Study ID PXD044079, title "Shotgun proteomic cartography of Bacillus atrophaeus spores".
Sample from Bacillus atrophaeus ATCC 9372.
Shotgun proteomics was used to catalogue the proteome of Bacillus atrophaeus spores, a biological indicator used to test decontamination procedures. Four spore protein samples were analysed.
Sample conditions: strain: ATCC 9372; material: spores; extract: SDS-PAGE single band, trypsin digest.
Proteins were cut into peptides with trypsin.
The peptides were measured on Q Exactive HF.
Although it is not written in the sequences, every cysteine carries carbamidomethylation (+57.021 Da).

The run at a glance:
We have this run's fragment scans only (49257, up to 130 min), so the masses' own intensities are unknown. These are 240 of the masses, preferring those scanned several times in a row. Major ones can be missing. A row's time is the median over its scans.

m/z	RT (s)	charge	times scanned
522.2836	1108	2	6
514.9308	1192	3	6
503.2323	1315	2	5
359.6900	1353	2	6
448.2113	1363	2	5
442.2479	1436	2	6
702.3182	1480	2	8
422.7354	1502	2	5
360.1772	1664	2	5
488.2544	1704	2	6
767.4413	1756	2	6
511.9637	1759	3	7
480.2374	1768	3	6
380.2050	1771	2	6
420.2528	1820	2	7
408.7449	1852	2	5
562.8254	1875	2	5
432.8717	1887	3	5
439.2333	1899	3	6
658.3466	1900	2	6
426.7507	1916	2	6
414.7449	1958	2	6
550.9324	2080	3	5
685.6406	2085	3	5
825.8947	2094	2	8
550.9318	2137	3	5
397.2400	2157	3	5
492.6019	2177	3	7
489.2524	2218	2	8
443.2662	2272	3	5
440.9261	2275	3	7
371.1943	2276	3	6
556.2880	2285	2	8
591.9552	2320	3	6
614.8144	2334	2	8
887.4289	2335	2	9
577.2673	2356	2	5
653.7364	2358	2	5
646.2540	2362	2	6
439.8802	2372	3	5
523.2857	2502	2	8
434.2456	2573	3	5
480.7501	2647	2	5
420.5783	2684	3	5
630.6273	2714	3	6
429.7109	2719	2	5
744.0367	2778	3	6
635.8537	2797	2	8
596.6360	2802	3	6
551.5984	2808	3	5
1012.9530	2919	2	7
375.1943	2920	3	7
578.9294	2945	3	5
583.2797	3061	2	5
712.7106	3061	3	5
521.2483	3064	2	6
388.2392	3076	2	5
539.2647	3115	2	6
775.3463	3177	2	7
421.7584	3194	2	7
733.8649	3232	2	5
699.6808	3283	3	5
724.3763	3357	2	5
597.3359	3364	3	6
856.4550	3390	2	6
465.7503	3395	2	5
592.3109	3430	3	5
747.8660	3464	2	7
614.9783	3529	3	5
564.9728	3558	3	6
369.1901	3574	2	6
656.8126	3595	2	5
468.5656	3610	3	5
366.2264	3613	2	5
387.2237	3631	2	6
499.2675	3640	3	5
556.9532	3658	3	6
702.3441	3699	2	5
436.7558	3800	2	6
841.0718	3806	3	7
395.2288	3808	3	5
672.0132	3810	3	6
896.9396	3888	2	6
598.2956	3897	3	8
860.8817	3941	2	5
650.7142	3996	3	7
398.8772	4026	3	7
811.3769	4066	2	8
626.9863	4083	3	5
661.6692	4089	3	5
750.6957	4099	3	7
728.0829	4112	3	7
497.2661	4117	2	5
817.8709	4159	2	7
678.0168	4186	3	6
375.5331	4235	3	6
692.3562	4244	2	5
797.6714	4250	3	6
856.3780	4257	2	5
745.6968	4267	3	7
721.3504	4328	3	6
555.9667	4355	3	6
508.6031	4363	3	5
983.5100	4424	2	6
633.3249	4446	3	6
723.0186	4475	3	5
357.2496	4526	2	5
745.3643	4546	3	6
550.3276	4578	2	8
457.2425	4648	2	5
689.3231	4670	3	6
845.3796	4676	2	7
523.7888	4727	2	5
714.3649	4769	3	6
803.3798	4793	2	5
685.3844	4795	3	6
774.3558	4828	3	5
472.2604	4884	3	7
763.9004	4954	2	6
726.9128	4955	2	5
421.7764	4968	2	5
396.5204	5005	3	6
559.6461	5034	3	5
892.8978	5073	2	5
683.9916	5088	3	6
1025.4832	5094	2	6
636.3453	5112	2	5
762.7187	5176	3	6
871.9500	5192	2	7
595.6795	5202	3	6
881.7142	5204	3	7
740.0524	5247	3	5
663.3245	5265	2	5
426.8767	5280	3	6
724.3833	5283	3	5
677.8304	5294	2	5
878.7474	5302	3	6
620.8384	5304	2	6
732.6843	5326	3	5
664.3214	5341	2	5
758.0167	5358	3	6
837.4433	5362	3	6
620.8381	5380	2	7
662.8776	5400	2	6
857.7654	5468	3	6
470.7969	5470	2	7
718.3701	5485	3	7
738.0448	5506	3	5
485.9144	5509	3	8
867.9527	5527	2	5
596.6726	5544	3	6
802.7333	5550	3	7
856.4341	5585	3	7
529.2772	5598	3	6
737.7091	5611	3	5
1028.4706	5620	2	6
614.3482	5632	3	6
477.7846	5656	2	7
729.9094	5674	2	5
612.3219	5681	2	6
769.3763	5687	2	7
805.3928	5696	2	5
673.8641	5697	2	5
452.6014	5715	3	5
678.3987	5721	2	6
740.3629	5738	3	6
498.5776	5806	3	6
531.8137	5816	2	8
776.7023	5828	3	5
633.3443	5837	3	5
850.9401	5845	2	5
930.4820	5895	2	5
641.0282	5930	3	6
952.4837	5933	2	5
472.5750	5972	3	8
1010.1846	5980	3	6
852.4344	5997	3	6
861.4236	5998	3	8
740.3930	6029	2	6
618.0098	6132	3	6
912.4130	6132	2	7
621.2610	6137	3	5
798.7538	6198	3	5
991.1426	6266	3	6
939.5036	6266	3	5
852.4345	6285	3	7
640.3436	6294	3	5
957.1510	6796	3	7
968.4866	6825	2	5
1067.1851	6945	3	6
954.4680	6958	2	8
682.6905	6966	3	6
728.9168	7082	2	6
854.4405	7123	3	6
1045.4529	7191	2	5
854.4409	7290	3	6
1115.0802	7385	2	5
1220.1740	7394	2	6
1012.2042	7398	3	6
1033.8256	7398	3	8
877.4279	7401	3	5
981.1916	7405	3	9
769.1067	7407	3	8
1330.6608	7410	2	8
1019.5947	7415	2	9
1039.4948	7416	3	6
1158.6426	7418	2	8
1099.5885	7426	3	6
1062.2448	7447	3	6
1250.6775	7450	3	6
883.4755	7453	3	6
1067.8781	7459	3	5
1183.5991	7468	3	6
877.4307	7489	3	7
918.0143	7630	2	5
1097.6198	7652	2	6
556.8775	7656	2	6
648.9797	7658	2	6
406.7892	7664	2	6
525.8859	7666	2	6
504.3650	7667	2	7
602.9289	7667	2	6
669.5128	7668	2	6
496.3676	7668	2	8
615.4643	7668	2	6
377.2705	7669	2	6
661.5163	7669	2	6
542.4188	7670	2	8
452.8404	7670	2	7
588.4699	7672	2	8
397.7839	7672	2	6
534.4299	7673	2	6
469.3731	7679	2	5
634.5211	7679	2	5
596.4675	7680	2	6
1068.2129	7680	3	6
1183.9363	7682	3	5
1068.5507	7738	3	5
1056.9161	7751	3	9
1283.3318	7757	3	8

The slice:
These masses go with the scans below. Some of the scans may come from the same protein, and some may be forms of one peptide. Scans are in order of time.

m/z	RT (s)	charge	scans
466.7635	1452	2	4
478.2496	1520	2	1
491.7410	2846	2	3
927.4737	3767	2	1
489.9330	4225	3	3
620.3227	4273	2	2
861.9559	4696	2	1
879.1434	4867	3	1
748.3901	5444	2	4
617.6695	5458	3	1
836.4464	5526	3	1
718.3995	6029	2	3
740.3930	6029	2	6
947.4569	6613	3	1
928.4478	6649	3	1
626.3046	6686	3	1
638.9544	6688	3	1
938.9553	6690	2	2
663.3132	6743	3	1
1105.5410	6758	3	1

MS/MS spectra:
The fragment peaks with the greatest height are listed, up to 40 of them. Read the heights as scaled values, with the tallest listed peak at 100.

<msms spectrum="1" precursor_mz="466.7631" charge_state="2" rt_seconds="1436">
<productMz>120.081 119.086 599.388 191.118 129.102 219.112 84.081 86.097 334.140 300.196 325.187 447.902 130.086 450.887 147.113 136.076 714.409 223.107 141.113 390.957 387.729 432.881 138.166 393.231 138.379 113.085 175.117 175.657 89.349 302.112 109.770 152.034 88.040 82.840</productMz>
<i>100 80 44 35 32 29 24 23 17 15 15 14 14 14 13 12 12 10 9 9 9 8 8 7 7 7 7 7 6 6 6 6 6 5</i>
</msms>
Call: FADPVQKK, 0.99
Ion assignments:
  84.081 imm. K-NH3
  88.040 imm. D
  120.081 imm. F
  129.102 y1-H2O
  130.086 y1-NH3
  147.113 y1
  191.118 a2
  219.112 b2
  300.196 y5^2
  325.187 int(PVQ)
  334.140 b3
  393.231 y7^2
  599.388 y5
  714.409 y6

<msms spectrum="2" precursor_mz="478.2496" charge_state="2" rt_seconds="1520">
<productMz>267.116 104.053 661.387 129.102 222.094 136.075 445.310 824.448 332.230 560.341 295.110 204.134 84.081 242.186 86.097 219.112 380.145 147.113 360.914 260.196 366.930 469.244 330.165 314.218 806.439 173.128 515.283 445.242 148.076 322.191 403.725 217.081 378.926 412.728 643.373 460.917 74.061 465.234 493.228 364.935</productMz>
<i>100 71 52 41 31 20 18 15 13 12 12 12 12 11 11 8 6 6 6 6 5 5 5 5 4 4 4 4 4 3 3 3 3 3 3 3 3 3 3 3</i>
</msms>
Call: MYTDLKGK, 0.99
Ion assignments:
  74.061 imm. T
  84.081 imm. K-NH3
  86.097 imm. L/I
  104.053 imm. M
  129.102 y1-H2O
  136.075 imm. Y
  147.113 y1
  204.134 y2
  217.081 int(TD)
  242.186 int(LK)
  267.116 a2
  295.110 b2
  314.218 y3-H2O
  322.191 y6-H2O^2
  330.165 int(TDL)
  332.230 y3
  380.145 int(YTD)
  403.725 y7-H2O^2
  412.728 y7^2
  445.310 y4
  469.244 prec-H2O^2
  493.228 int(YTDL)
  560.341 y5
  643.373 y6-H2O
  661.387 y6
  806.439 y7-H2O
  824.448 y7

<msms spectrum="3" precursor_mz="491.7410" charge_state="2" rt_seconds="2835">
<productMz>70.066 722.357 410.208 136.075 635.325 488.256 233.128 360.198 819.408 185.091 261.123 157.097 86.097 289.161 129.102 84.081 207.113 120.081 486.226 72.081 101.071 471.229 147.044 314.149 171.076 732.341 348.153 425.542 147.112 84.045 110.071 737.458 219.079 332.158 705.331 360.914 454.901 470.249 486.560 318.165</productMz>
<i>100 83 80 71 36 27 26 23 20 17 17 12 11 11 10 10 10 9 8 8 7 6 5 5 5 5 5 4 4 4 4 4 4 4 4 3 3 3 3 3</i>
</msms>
Call: YPSFQAGRG, 0.99
Ion assignments:
  70.066 imm. P
  84.045 imm. Q-NH3
  101.071 imm. Q
  120.081 imm. F
  136.075 imm. Y
  157.097 int(PS-CO)
  185.091 int(PS)
  233.128 a2
  261.123 b2
  289.161 y3
  314.149 int(PSF-H2O)
  318.165 y6^2
  332.158 int(PSF)
  348.153 b3
  360.198 y4
  410.208 y8^2
  471.229 y5-NH3
  488.256 y5
  635.325 y6
  705.331 y7-NH3
  722.357 y7
  819.408 y8

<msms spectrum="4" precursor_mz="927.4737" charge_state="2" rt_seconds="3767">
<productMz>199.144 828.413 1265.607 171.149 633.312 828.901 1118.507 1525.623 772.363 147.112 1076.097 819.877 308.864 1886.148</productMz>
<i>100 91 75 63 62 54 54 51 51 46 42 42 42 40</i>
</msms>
Call: VVINYFNNEKDANSVK, 0.90
Ion assignments:
  147.112 y1
  171.149 a2
  199.144 b2
  633.312 y6
  819.877 y14-NH3^2
  828.413 y14^2
  1265.607 y11

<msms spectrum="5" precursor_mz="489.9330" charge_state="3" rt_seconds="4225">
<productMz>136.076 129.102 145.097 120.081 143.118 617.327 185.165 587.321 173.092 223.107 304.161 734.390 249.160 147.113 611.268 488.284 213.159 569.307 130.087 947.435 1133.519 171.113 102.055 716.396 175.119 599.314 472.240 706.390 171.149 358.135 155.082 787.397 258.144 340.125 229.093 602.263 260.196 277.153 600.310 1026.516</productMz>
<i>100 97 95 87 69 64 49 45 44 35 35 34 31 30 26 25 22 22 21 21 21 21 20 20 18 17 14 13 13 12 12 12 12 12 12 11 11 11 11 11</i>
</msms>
Call: EAIKYFVENNIK, 0.99
Ion assignments:
  102.055 a1
  120.081 imm. F
  129.102 y1-H2O
  130.087 y1-NH3
  136.076 imm. Y
  147.113 y1
  173.092 a2
  229.093 int(NN)
  260.196 y2
  340.125 int(ENN-H2O)
  358.135 int(ENN)
  488.284 y4
  569.307 y9-NH3^2
  587.321 b5-H2O
  599.314 y5-H2O
  600.310 y5-NH3
  617.327 y5
  716.396 y6
  734.390 b6-H2O
  1026.516 y8

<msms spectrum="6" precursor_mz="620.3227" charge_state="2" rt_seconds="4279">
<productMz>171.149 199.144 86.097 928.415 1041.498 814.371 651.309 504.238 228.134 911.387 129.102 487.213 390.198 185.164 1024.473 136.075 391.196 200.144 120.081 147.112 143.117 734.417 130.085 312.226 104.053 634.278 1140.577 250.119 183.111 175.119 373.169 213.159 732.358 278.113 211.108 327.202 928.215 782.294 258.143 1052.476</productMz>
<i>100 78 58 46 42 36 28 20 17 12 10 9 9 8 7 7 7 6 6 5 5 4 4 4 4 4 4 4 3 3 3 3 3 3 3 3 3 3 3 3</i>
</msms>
Against scan 4, the neutral mass is about 614.30 Da lighter. The peaks in common include that scan's b2 and y1. Shifted by that mass: that scan's y11 to 651.309 (y5 here).
Call: VVINYFNNEK, 0.99
Ion assignments:
  86.097 imm. L/I
  120.081 imm. F
  129.102 y1-H2O
  130.085 y1-NH3
  136.075 imm. Y
  147.112 y1
  171.149 a2
  185.164 int(VI-CO)
  199.144 b2
  213.159 int(VI)
  228.134 int(IN)
  250.119 int(NY-CO)
  258.143 y2-H2O
  278.113 int(NY)
  312.226 b3
  327.202 int(VIN)
  373.169 y3-NH3
  390.198 y3
  391.196 int(INY)
  487.213 y4-NH3
  504.238 y4
  634.278 y5-NH3
  651.309 y5
  814.371 y6
  911.387 y7-NH3
  928.415 y7
  1024.473 y8-NH3
  1041.498 y8

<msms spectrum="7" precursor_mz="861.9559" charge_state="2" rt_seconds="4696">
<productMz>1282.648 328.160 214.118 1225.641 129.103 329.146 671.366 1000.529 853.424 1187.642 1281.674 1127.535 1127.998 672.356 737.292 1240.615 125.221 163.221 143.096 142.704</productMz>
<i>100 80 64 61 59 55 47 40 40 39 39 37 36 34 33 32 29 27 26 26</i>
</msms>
Call: VNNIGPGAIN(deam)TPINAEK, 0.50; else VNNIGPGAINTPIN(deam)AEK, 0.35; else something unlisted, 0.15
These differ only in where the modification sits.
Ion assignments, assuming the first:
  129.103 y1-H2O
  214.118 b2
  328.160 b3
  671.366 y6
  1000.529 y9
  1225.641 y12
  1282.648 y13

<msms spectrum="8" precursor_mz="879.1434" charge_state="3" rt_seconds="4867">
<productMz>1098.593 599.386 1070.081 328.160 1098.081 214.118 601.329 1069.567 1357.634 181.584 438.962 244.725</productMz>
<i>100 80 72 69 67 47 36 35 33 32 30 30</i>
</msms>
Call: VNNIGPGAINTPINAEKFADPVQKK, 0.60; else something unlisted, 0.40
Ion assignments:
  214.118 b2
  328.160 b3
  599.386 y5
  1069.567 y20^2
  1098.081 y21^2

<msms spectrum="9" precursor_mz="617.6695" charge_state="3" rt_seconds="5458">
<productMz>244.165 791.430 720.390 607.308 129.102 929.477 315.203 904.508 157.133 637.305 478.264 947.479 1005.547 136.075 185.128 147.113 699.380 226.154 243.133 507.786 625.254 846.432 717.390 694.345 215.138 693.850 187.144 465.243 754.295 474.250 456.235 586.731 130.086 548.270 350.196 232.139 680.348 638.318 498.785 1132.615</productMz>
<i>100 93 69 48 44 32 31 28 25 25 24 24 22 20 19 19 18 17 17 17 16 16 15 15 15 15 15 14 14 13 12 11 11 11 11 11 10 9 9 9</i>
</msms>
Call: GGIKLM(ox)TETLALEYAPK, 0.99
Ion assignments:
  129.102 y1-H2O
  130.086 y1-NH3
  136.075 imm. Y
  147.113 y1
  157.133 int(LA-CO)
  185.128 int(LA)
  187.144 int(TL-CO)
  215.138 int(TL)
  226.154 b5-H2O^2
  243.133 int(LE)
  244.165 y2
  315.203 y3
  350.196 b7-H2O^2
  465.243 b9-H2O^2
  474.250 b9^2
  478.264 y4
  607.308 y5
  699.380 b7-H2O
  717.390 b7
  720.390 y6
  791.430 y7
  846.432 b8
  904.508 y8
  929.477 b9-H2O
  947.479 b9
  1005.547 y9

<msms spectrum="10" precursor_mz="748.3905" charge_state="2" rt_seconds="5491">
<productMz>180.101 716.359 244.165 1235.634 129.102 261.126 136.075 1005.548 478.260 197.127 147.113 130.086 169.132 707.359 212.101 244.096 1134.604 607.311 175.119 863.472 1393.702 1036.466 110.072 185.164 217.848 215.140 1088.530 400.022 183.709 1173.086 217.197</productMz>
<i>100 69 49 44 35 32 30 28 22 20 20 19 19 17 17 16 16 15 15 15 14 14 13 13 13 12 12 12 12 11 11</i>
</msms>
Against scan 9, the neutral mass is about 355.22 Da lighter. The peaks in common include that scan's y1, y2, y4, y5 and y9.
Call: LM(ox)TETLALEYAPK, 0.99
Ion assignments:
  129.102 y1-H2O
  130.086 y1-NH3
  136.075 imm. Y
  147.113 y1
  197.127 b2-CH4SO
  244.165 y2
  261.126 b2
  478.260 y4
  607.311 y5
  1005.548 y9
  1134.604 y10
  1235.634 y11

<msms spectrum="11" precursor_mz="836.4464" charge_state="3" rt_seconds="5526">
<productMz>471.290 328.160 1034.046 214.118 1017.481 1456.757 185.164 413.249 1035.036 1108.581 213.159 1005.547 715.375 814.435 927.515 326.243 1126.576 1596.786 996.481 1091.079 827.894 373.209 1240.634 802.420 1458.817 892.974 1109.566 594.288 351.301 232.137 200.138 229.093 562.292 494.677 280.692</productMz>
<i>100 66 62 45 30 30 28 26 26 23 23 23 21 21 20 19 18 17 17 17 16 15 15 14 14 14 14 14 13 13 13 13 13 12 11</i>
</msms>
Call: VNNIGPGAINTPINAEKFADPVQK, 0.90
Ion assignments:
  214.118 b2
  229.093 int(NN)
  328.160 b3
  471.290 y4
  892.974 y16^2
  1005.547 y19^2
  1034.046 y20^2
  1108.581 b22-NH3^2
  1456.757 y13

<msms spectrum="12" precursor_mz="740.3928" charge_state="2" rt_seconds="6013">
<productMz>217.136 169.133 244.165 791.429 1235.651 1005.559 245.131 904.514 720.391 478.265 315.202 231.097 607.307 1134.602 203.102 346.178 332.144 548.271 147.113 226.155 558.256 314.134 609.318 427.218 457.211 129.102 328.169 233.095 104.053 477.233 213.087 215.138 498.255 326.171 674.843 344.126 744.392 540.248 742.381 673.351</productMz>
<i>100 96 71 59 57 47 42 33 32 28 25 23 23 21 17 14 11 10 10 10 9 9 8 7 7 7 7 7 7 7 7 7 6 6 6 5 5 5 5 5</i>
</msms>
Relative to scan 10, the neutral mass is about 16.00 Da lighter. The peaks in common include scan 10's y1, y2, y4, y5, y9, y10 and y11. Shifted by that mass: that scan's b2 to 245.131.
Call: LMTETLALEYAPK, 0.99
Ion assignments:
  104.053 imm. M
  129.102 y1-H2O
  147.113 y1
  203.102 int(TE-CO)
  213.087 int(TE-H2O)
  215.138 int(TL)
  217.136 a2
  226.155 y2-H2O
  231.097 int(TE)
  233.095 int(MT)
  244.165 y2
  245.131 b2
  314.134 int(TET-H2O)
  315.202 y3
  328.169 b3-H2O
  332.144 int(TET)
  346.178 b3
  457.211 b4-H2O
  477.233 int(ALEY)
  478.265 y4
  558.256 b5-H2O
  607.307 y5
  609.318 y11-H2O^2
  674.843 y12-H2O^2
  720.391 y6
  742.381 b7-H2O
  791.429 y7
  904.514 y8
  1005.559 y9
  1134.602 y10
  1235.651 y11

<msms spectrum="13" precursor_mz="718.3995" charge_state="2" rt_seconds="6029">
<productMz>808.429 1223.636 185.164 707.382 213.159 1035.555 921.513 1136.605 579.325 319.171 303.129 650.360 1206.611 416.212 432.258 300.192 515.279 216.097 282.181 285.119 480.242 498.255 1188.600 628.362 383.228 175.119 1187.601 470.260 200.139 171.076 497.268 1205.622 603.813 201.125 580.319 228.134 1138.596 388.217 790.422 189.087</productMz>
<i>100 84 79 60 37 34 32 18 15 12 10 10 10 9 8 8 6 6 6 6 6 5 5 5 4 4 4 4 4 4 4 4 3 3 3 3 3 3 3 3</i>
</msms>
Call: VISTNLTGAFLGSR, 0.99
Ion assignments:
  171.076 int(ST-H2O)
  175.119 y1
  185.164 a2
  189.087 int(ST)
  200.139 int(NL-CO)
  201.125 int(IS)
  213.159 b2
  216.097 int(TN)
  228.134 int(NL)
  282.181 b3-H2O
  285.119 int(STN-H2O)
  300.192 b3
  303.129 int(STN)
  319.171 y3
  383.228 b4-H2O
  416.212 int(ISTN)
  432.258 y4
  497.268 b5-H2O
  498.255 b5-NH3
  515.279 b5
  579.325 y5
  603.813 y12-NH3^2
  628.362 b6
  650.360 y6
  707.382 y7
  790.422 y8-H2O
  808.429 y8
  921.513 y9
  1035.555 y10
  1136.605 y11
  1205.622 y12-H2O
  1206.611 y12-NH3
  1223.636 y12

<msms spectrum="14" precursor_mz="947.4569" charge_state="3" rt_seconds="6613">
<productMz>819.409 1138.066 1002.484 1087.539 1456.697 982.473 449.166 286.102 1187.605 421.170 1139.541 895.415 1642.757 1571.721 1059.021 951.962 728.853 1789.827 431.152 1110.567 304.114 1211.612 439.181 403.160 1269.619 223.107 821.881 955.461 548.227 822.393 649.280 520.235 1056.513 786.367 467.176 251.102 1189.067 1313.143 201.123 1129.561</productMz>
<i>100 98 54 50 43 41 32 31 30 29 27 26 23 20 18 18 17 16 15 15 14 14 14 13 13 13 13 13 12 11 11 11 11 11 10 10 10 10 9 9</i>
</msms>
Call: ESSYVTGITLFADGGMTKYPSFQAGRG, 0.99
Ion assignments:
  201.123 int(VT)
  223.107 int(SY-CO)
  251.102 int(SY)
  286.102 b3-H2O
  304.114 b3
  439.181 a4
  449.166 b4-H2O
  467.176 b4
  649.280 b6-H2O
  728.853 y14^2
  786.367 y15^2
  819.409 y8
  821.881 y16^2
  895.415 y17^2
  951.962 y18^2
  982.473 y9
  1002.484 y19^2
  1059.021 y20^2
  1087.539 y21^2
  1110.567 y10
  1138.066 y22^2
  1187.605 y23^2
  1211.612 y11
  1456.697 y14
  1571.721 y15
  1642.757 y16
  1789.827 y17

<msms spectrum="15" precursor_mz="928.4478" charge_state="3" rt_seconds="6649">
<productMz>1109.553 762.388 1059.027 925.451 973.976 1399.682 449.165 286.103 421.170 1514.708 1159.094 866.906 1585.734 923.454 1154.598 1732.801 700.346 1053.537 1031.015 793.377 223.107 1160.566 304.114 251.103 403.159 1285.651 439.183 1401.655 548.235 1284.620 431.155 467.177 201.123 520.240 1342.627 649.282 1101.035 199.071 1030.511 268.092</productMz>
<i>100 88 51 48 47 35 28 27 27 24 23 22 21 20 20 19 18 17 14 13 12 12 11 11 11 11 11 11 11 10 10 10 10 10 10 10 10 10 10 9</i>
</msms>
Compared with scan 14, this peptide measures about 57.03 Da lighter. The peaks in common include scan 14's b3 and b4. Moved by the same mass: scan 14's y8 to 762.388 (y7 here), y9 to 925.451 (y8 here), y10 to 1053.537 (y9 here), y11 to 1154.598 (y10 here), y14 to 1399.682 (y13 here).
Call: ESSYVTGITLFADGGMTKYPSFQAGR, 0.99
Ion assignments:
  199.071 b2-H2O
  201.123 int(VT)
  223.107 int(SY-CO)
  251.103 int(SY)
  286.103 b3-H2O
  304.114 b3
  439.183 a4
  449.165 b4-H2O
  467.177 b4
  548.235 b5-H2O
  649.282 b6-H2O
  700.346 y13^2
  762.388 y7
  793.377 y15^2
  866.906 y16^2
  923.454 y17^2
  925.451 y8
  973.976 y18^2
  1030.511 y19^2
  1031.015 y19^2 M+1
  1053.537 y9
  1059.027 y20^2
  1101.035 y21-NH3^2
  1109.553 y21^2
  1154.598 y10
  1159.094 y22^2
  1285.651 y11
  1399.682 y13
  1514.708 y14
  1585.734 y15
  1732.801 y16

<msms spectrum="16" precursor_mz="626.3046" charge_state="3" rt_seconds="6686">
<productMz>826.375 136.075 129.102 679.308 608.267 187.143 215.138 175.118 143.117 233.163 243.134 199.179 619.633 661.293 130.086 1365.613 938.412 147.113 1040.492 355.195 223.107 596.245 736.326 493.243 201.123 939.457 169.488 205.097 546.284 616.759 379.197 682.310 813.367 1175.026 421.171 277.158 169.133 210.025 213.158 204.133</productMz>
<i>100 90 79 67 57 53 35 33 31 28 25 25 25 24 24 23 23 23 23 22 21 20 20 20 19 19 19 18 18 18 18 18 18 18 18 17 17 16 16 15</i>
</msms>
Compared with scan 15, this peptide measures about 906.43 Da lighter. Shifted by that mass: that scan's y9 to 147.113 (y1 here), y13 to 493.243 (y5 here), y14 to 608.267 (y6 here), y15 to 679.308 (y7 here), y16 to 826.375 (y8 here).
Call: ESSYVTGITLFADGGMTK, 0.90
Ion assignments:
  129.102 y1-H2O
  130.086 y1-NH3
  136.075 imm. Y
  147.113 y1
  379.197 y3
  493.243 y5
  608.267 y6
  661.293 y7-H2O
  679.308 y7
  826.375 y8
  939.457 y9
  1040.492 y10

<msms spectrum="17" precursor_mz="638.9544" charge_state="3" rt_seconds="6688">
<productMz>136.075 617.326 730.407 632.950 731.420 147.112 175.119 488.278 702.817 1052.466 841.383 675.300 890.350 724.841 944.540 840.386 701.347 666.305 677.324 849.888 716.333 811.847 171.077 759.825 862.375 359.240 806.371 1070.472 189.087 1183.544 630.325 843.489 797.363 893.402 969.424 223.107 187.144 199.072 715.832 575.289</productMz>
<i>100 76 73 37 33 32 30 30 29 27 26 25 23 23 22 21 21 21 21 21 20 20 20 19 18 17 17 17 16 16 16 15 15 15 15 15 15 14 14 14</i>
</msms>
Call: ESSYVTGITLFADGGMTK plus a calcium ion in place of two protons (+37.947 Da), site not determined, 0.40; else something unlisted, 0.60
Ion assignments:
  136.075 imm. Y
  147.112 y1
  189.087 a2
  199.072 b2-H2O
  632.950 prec-H2O^3
  666.305 y13-H2O^2
  675.300 y13^2
  715.832 y14-H2O^2
  716.333 y14-NH3^2
  724.841 y14^2
  797.363 y15-H2O^2
  806.371 y15^2
  849.888 y16^2
  893.402 y17^2

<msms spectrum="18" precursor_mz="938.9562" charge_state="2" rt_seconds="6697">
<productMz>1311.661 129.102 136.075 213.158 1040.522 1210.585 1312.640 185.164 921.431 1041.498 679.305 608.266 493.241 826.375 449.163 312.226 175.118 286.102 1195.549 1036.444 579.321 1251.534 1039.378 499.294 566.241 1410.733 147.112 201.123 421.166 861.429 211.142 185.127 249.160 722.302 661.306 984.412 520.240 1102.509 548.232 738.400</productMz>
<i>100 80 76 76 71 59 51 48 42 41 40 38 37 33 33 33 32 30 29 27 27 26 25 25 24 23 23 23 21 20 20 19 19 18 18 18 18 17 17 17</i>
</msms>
The same neutral mass as scan 16, at another charge and at about the same time. The peaks in common include that scan's y1, y5, y6, y7 and y8.
Call: ESSYVTGITLFADGGMTK, 0.90
Ion assignments:
  129.102 y1-H2O
  136.075 imm. Y
  147.112 y1
  201.123 int(VT)
  286.102 b3-H2O
  449.163 b4-H2O
  493.241 y5
  548.232 b5-H2O
  566.241 b5
  608.266 y6
  661.306 y7-H2O
  679.305 y7
  826.375 y8
  1040.522 y10
  1311.661 y13
  1410.733 y14

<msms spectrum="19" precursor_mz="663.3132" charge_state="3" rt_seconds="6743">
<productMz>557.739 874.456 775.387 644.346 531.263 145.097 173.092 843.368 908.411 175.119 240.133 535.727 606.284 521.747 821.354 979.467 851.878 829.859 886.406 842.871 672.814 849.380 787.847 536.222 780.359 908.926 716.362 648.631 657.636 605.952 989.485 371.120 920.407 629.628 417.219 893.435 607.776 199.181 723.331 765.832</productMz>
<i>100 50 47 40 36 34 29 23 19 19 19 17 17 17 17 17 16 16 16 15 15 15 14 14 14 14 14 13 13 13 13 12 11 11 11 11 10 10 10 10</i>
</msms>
Call: TAIQEFGTLDVMINNAGR plus a calcium ion in place of two protons (+37.947 Da), site not determined, 0.90
Ion assignments:
  145.097 a2
  173.092 b2
  175.119 y1
  417.219 y4
  531.263 y5
  605.952 y16^3
  606.284 y16^3 M+1
  629.628 y17^3
  644.346 y6
  657.636 prec-NH3^3
  775.387 y7
  787.847 y14^2
  842.871 y15-H2O^2
  843.368 y15-NH3^2
  851.878 y15^2
  874.456 y8
  908.411 y16^2
  989.485 y9

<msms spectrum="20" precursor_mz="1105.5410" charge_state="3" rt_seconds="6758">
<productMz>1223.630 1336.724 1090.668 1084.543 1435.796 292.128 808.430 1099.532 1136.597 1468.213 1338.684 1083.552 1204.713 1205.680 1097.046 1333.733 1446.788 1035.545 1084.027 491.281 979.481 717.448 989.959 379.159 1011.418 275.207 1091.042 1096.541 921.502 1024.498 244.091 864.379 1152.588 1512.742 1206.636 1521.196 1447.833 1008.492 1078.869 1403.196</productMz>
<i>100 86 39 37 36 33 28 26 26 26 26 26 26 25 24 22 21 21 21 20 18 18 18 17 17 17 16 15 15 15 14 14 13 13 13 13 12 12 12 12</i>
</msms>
Relative to scan 13, this peptide measures about 1878.82 Da heavier. Recurring here: scan 13's y8, y9, y10, y11 and y12.
Call: ENPVASHEM(ox)PLDDWNKVISTNLTGAFLGSR, 0.90
Ion assignments:
  244.091 b2
  808.430 y8
  864.379 b8
  921.502 y9
  989.959 b17^2
  1011.418 b9
  1035.545 y10
  1099.532 prec-H2O^3
  1136.597 y11
  1152.588 y21^2
  1223.630 y12
  1336.724 y13
  1435.796 y14

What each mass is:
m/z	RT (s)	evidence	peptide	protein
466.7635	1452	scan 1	FADPVQKK	Glucose-1-dehydrogenase (A0ABM5M4J9)
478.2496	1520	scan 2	MYTDLKGK	Glucose-1-dehydrogenase (A0ABM5M4J9)
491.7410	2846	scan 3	YPSFQAGRG	Glucose-1-dehydrogenase (A0ABM5M4J9)
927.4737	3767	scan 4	VVINYFNNEKDANSVK	Glucose-1-dehydrogenase (A0ABM5M4J9)
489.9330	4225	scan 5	EAIKYFVENNIK	Glucose-1-dehydrogenase (A0ABM5M4J9)
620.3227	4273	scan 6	VVINYFNNEK	Glucose-1-dehydrogenase (A0ABM5M4J9)
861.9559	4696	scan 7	VNNIGPGAIN(deam)TPINAEK (only a guess)	Glucose-1-dehydrogenase (A0ABM5M4J9), if the peptide is right
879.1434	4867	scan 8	VNNIGPGAINTPINAEKFADPVQKK (uncertain)	Glucose-1-dehydrogenase (A0ABM5M4J9), if the peptide is right
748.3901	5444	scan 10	LM(ox)TETLALEYAPK	Glucose-1-dehydrogenase (A0ABM5M4J9)
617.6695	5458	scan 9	GGIKLM(ox)TETLALEYAPK	Glucose-1-dehydrogenase (A0ABM5M4J9)
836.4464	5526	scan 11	VNNIGPGAINTPINAEKFADPVQK	Glucose-1-dehydrogenase (A0ABM5M4J9)
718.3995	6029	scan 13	VISTNLTGAFLGSR	Glucose-1-dehydrogenase (A0ABM5M4J9)
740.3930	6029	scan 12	LMTETLALEYAPK	Glucose-1-dehydrogenase (A0ABM5M4J9)
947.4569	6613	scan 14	ESSYVTGITLFADGGMTKYPSFQAGRG	Glucose-1-dehydrogenase (A0ABM5M4J9)
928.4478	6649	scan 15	ESSYVTGITLFADGGMTKYPSFQAGR	Glucose-1-dehydrogenase (A0ABM5M4J9)
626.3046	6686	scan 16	ESSYVTGITLFADGGMTK	Glucose-1-dehydrogenase (A0ABM5M4J9)
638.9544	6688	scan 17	ESSYVTGITLFADGGMTK plus a calcium ion in place of two protons (+37.947 Da), site not determined (only a guess)	Glucose-1-dehydrogenase (A0ABM5M4J9), if the peptide is right
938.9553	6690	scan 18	ESSYVTGITLFADGGMTK	Glucose-1-dehydrogenase (A0ABM5M4J9)
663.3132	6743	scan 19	TAIQEFGTLDVMINNAGR with a calcium ion in place of two protons (+37.947 Da) (unlocalised)	Glucose-1-dehydrogenase (A0ABM5M4J9)
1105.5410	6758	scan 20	ENPVASHEM(ox)PLDDWNKVISTNLTGAFLGSR	Glucose-1-dehydrogenase (A0ABM5M4J9)

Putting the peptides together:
- Scans 1, 2, 3, 4, 5, 6, 9, 10, 11, 12, 13, 14, 15, 16, 18, 19 and 20: 15 peptides of Glucose-1-dehydrogenase (BATR1942_20675, A0ABM5M4J9). These scans cover residues 1-8, 34-49, 78-137, 163-179, 183-207 and 235-261 of its 261 residues. Scans 7, 8 and 17 may belong here too.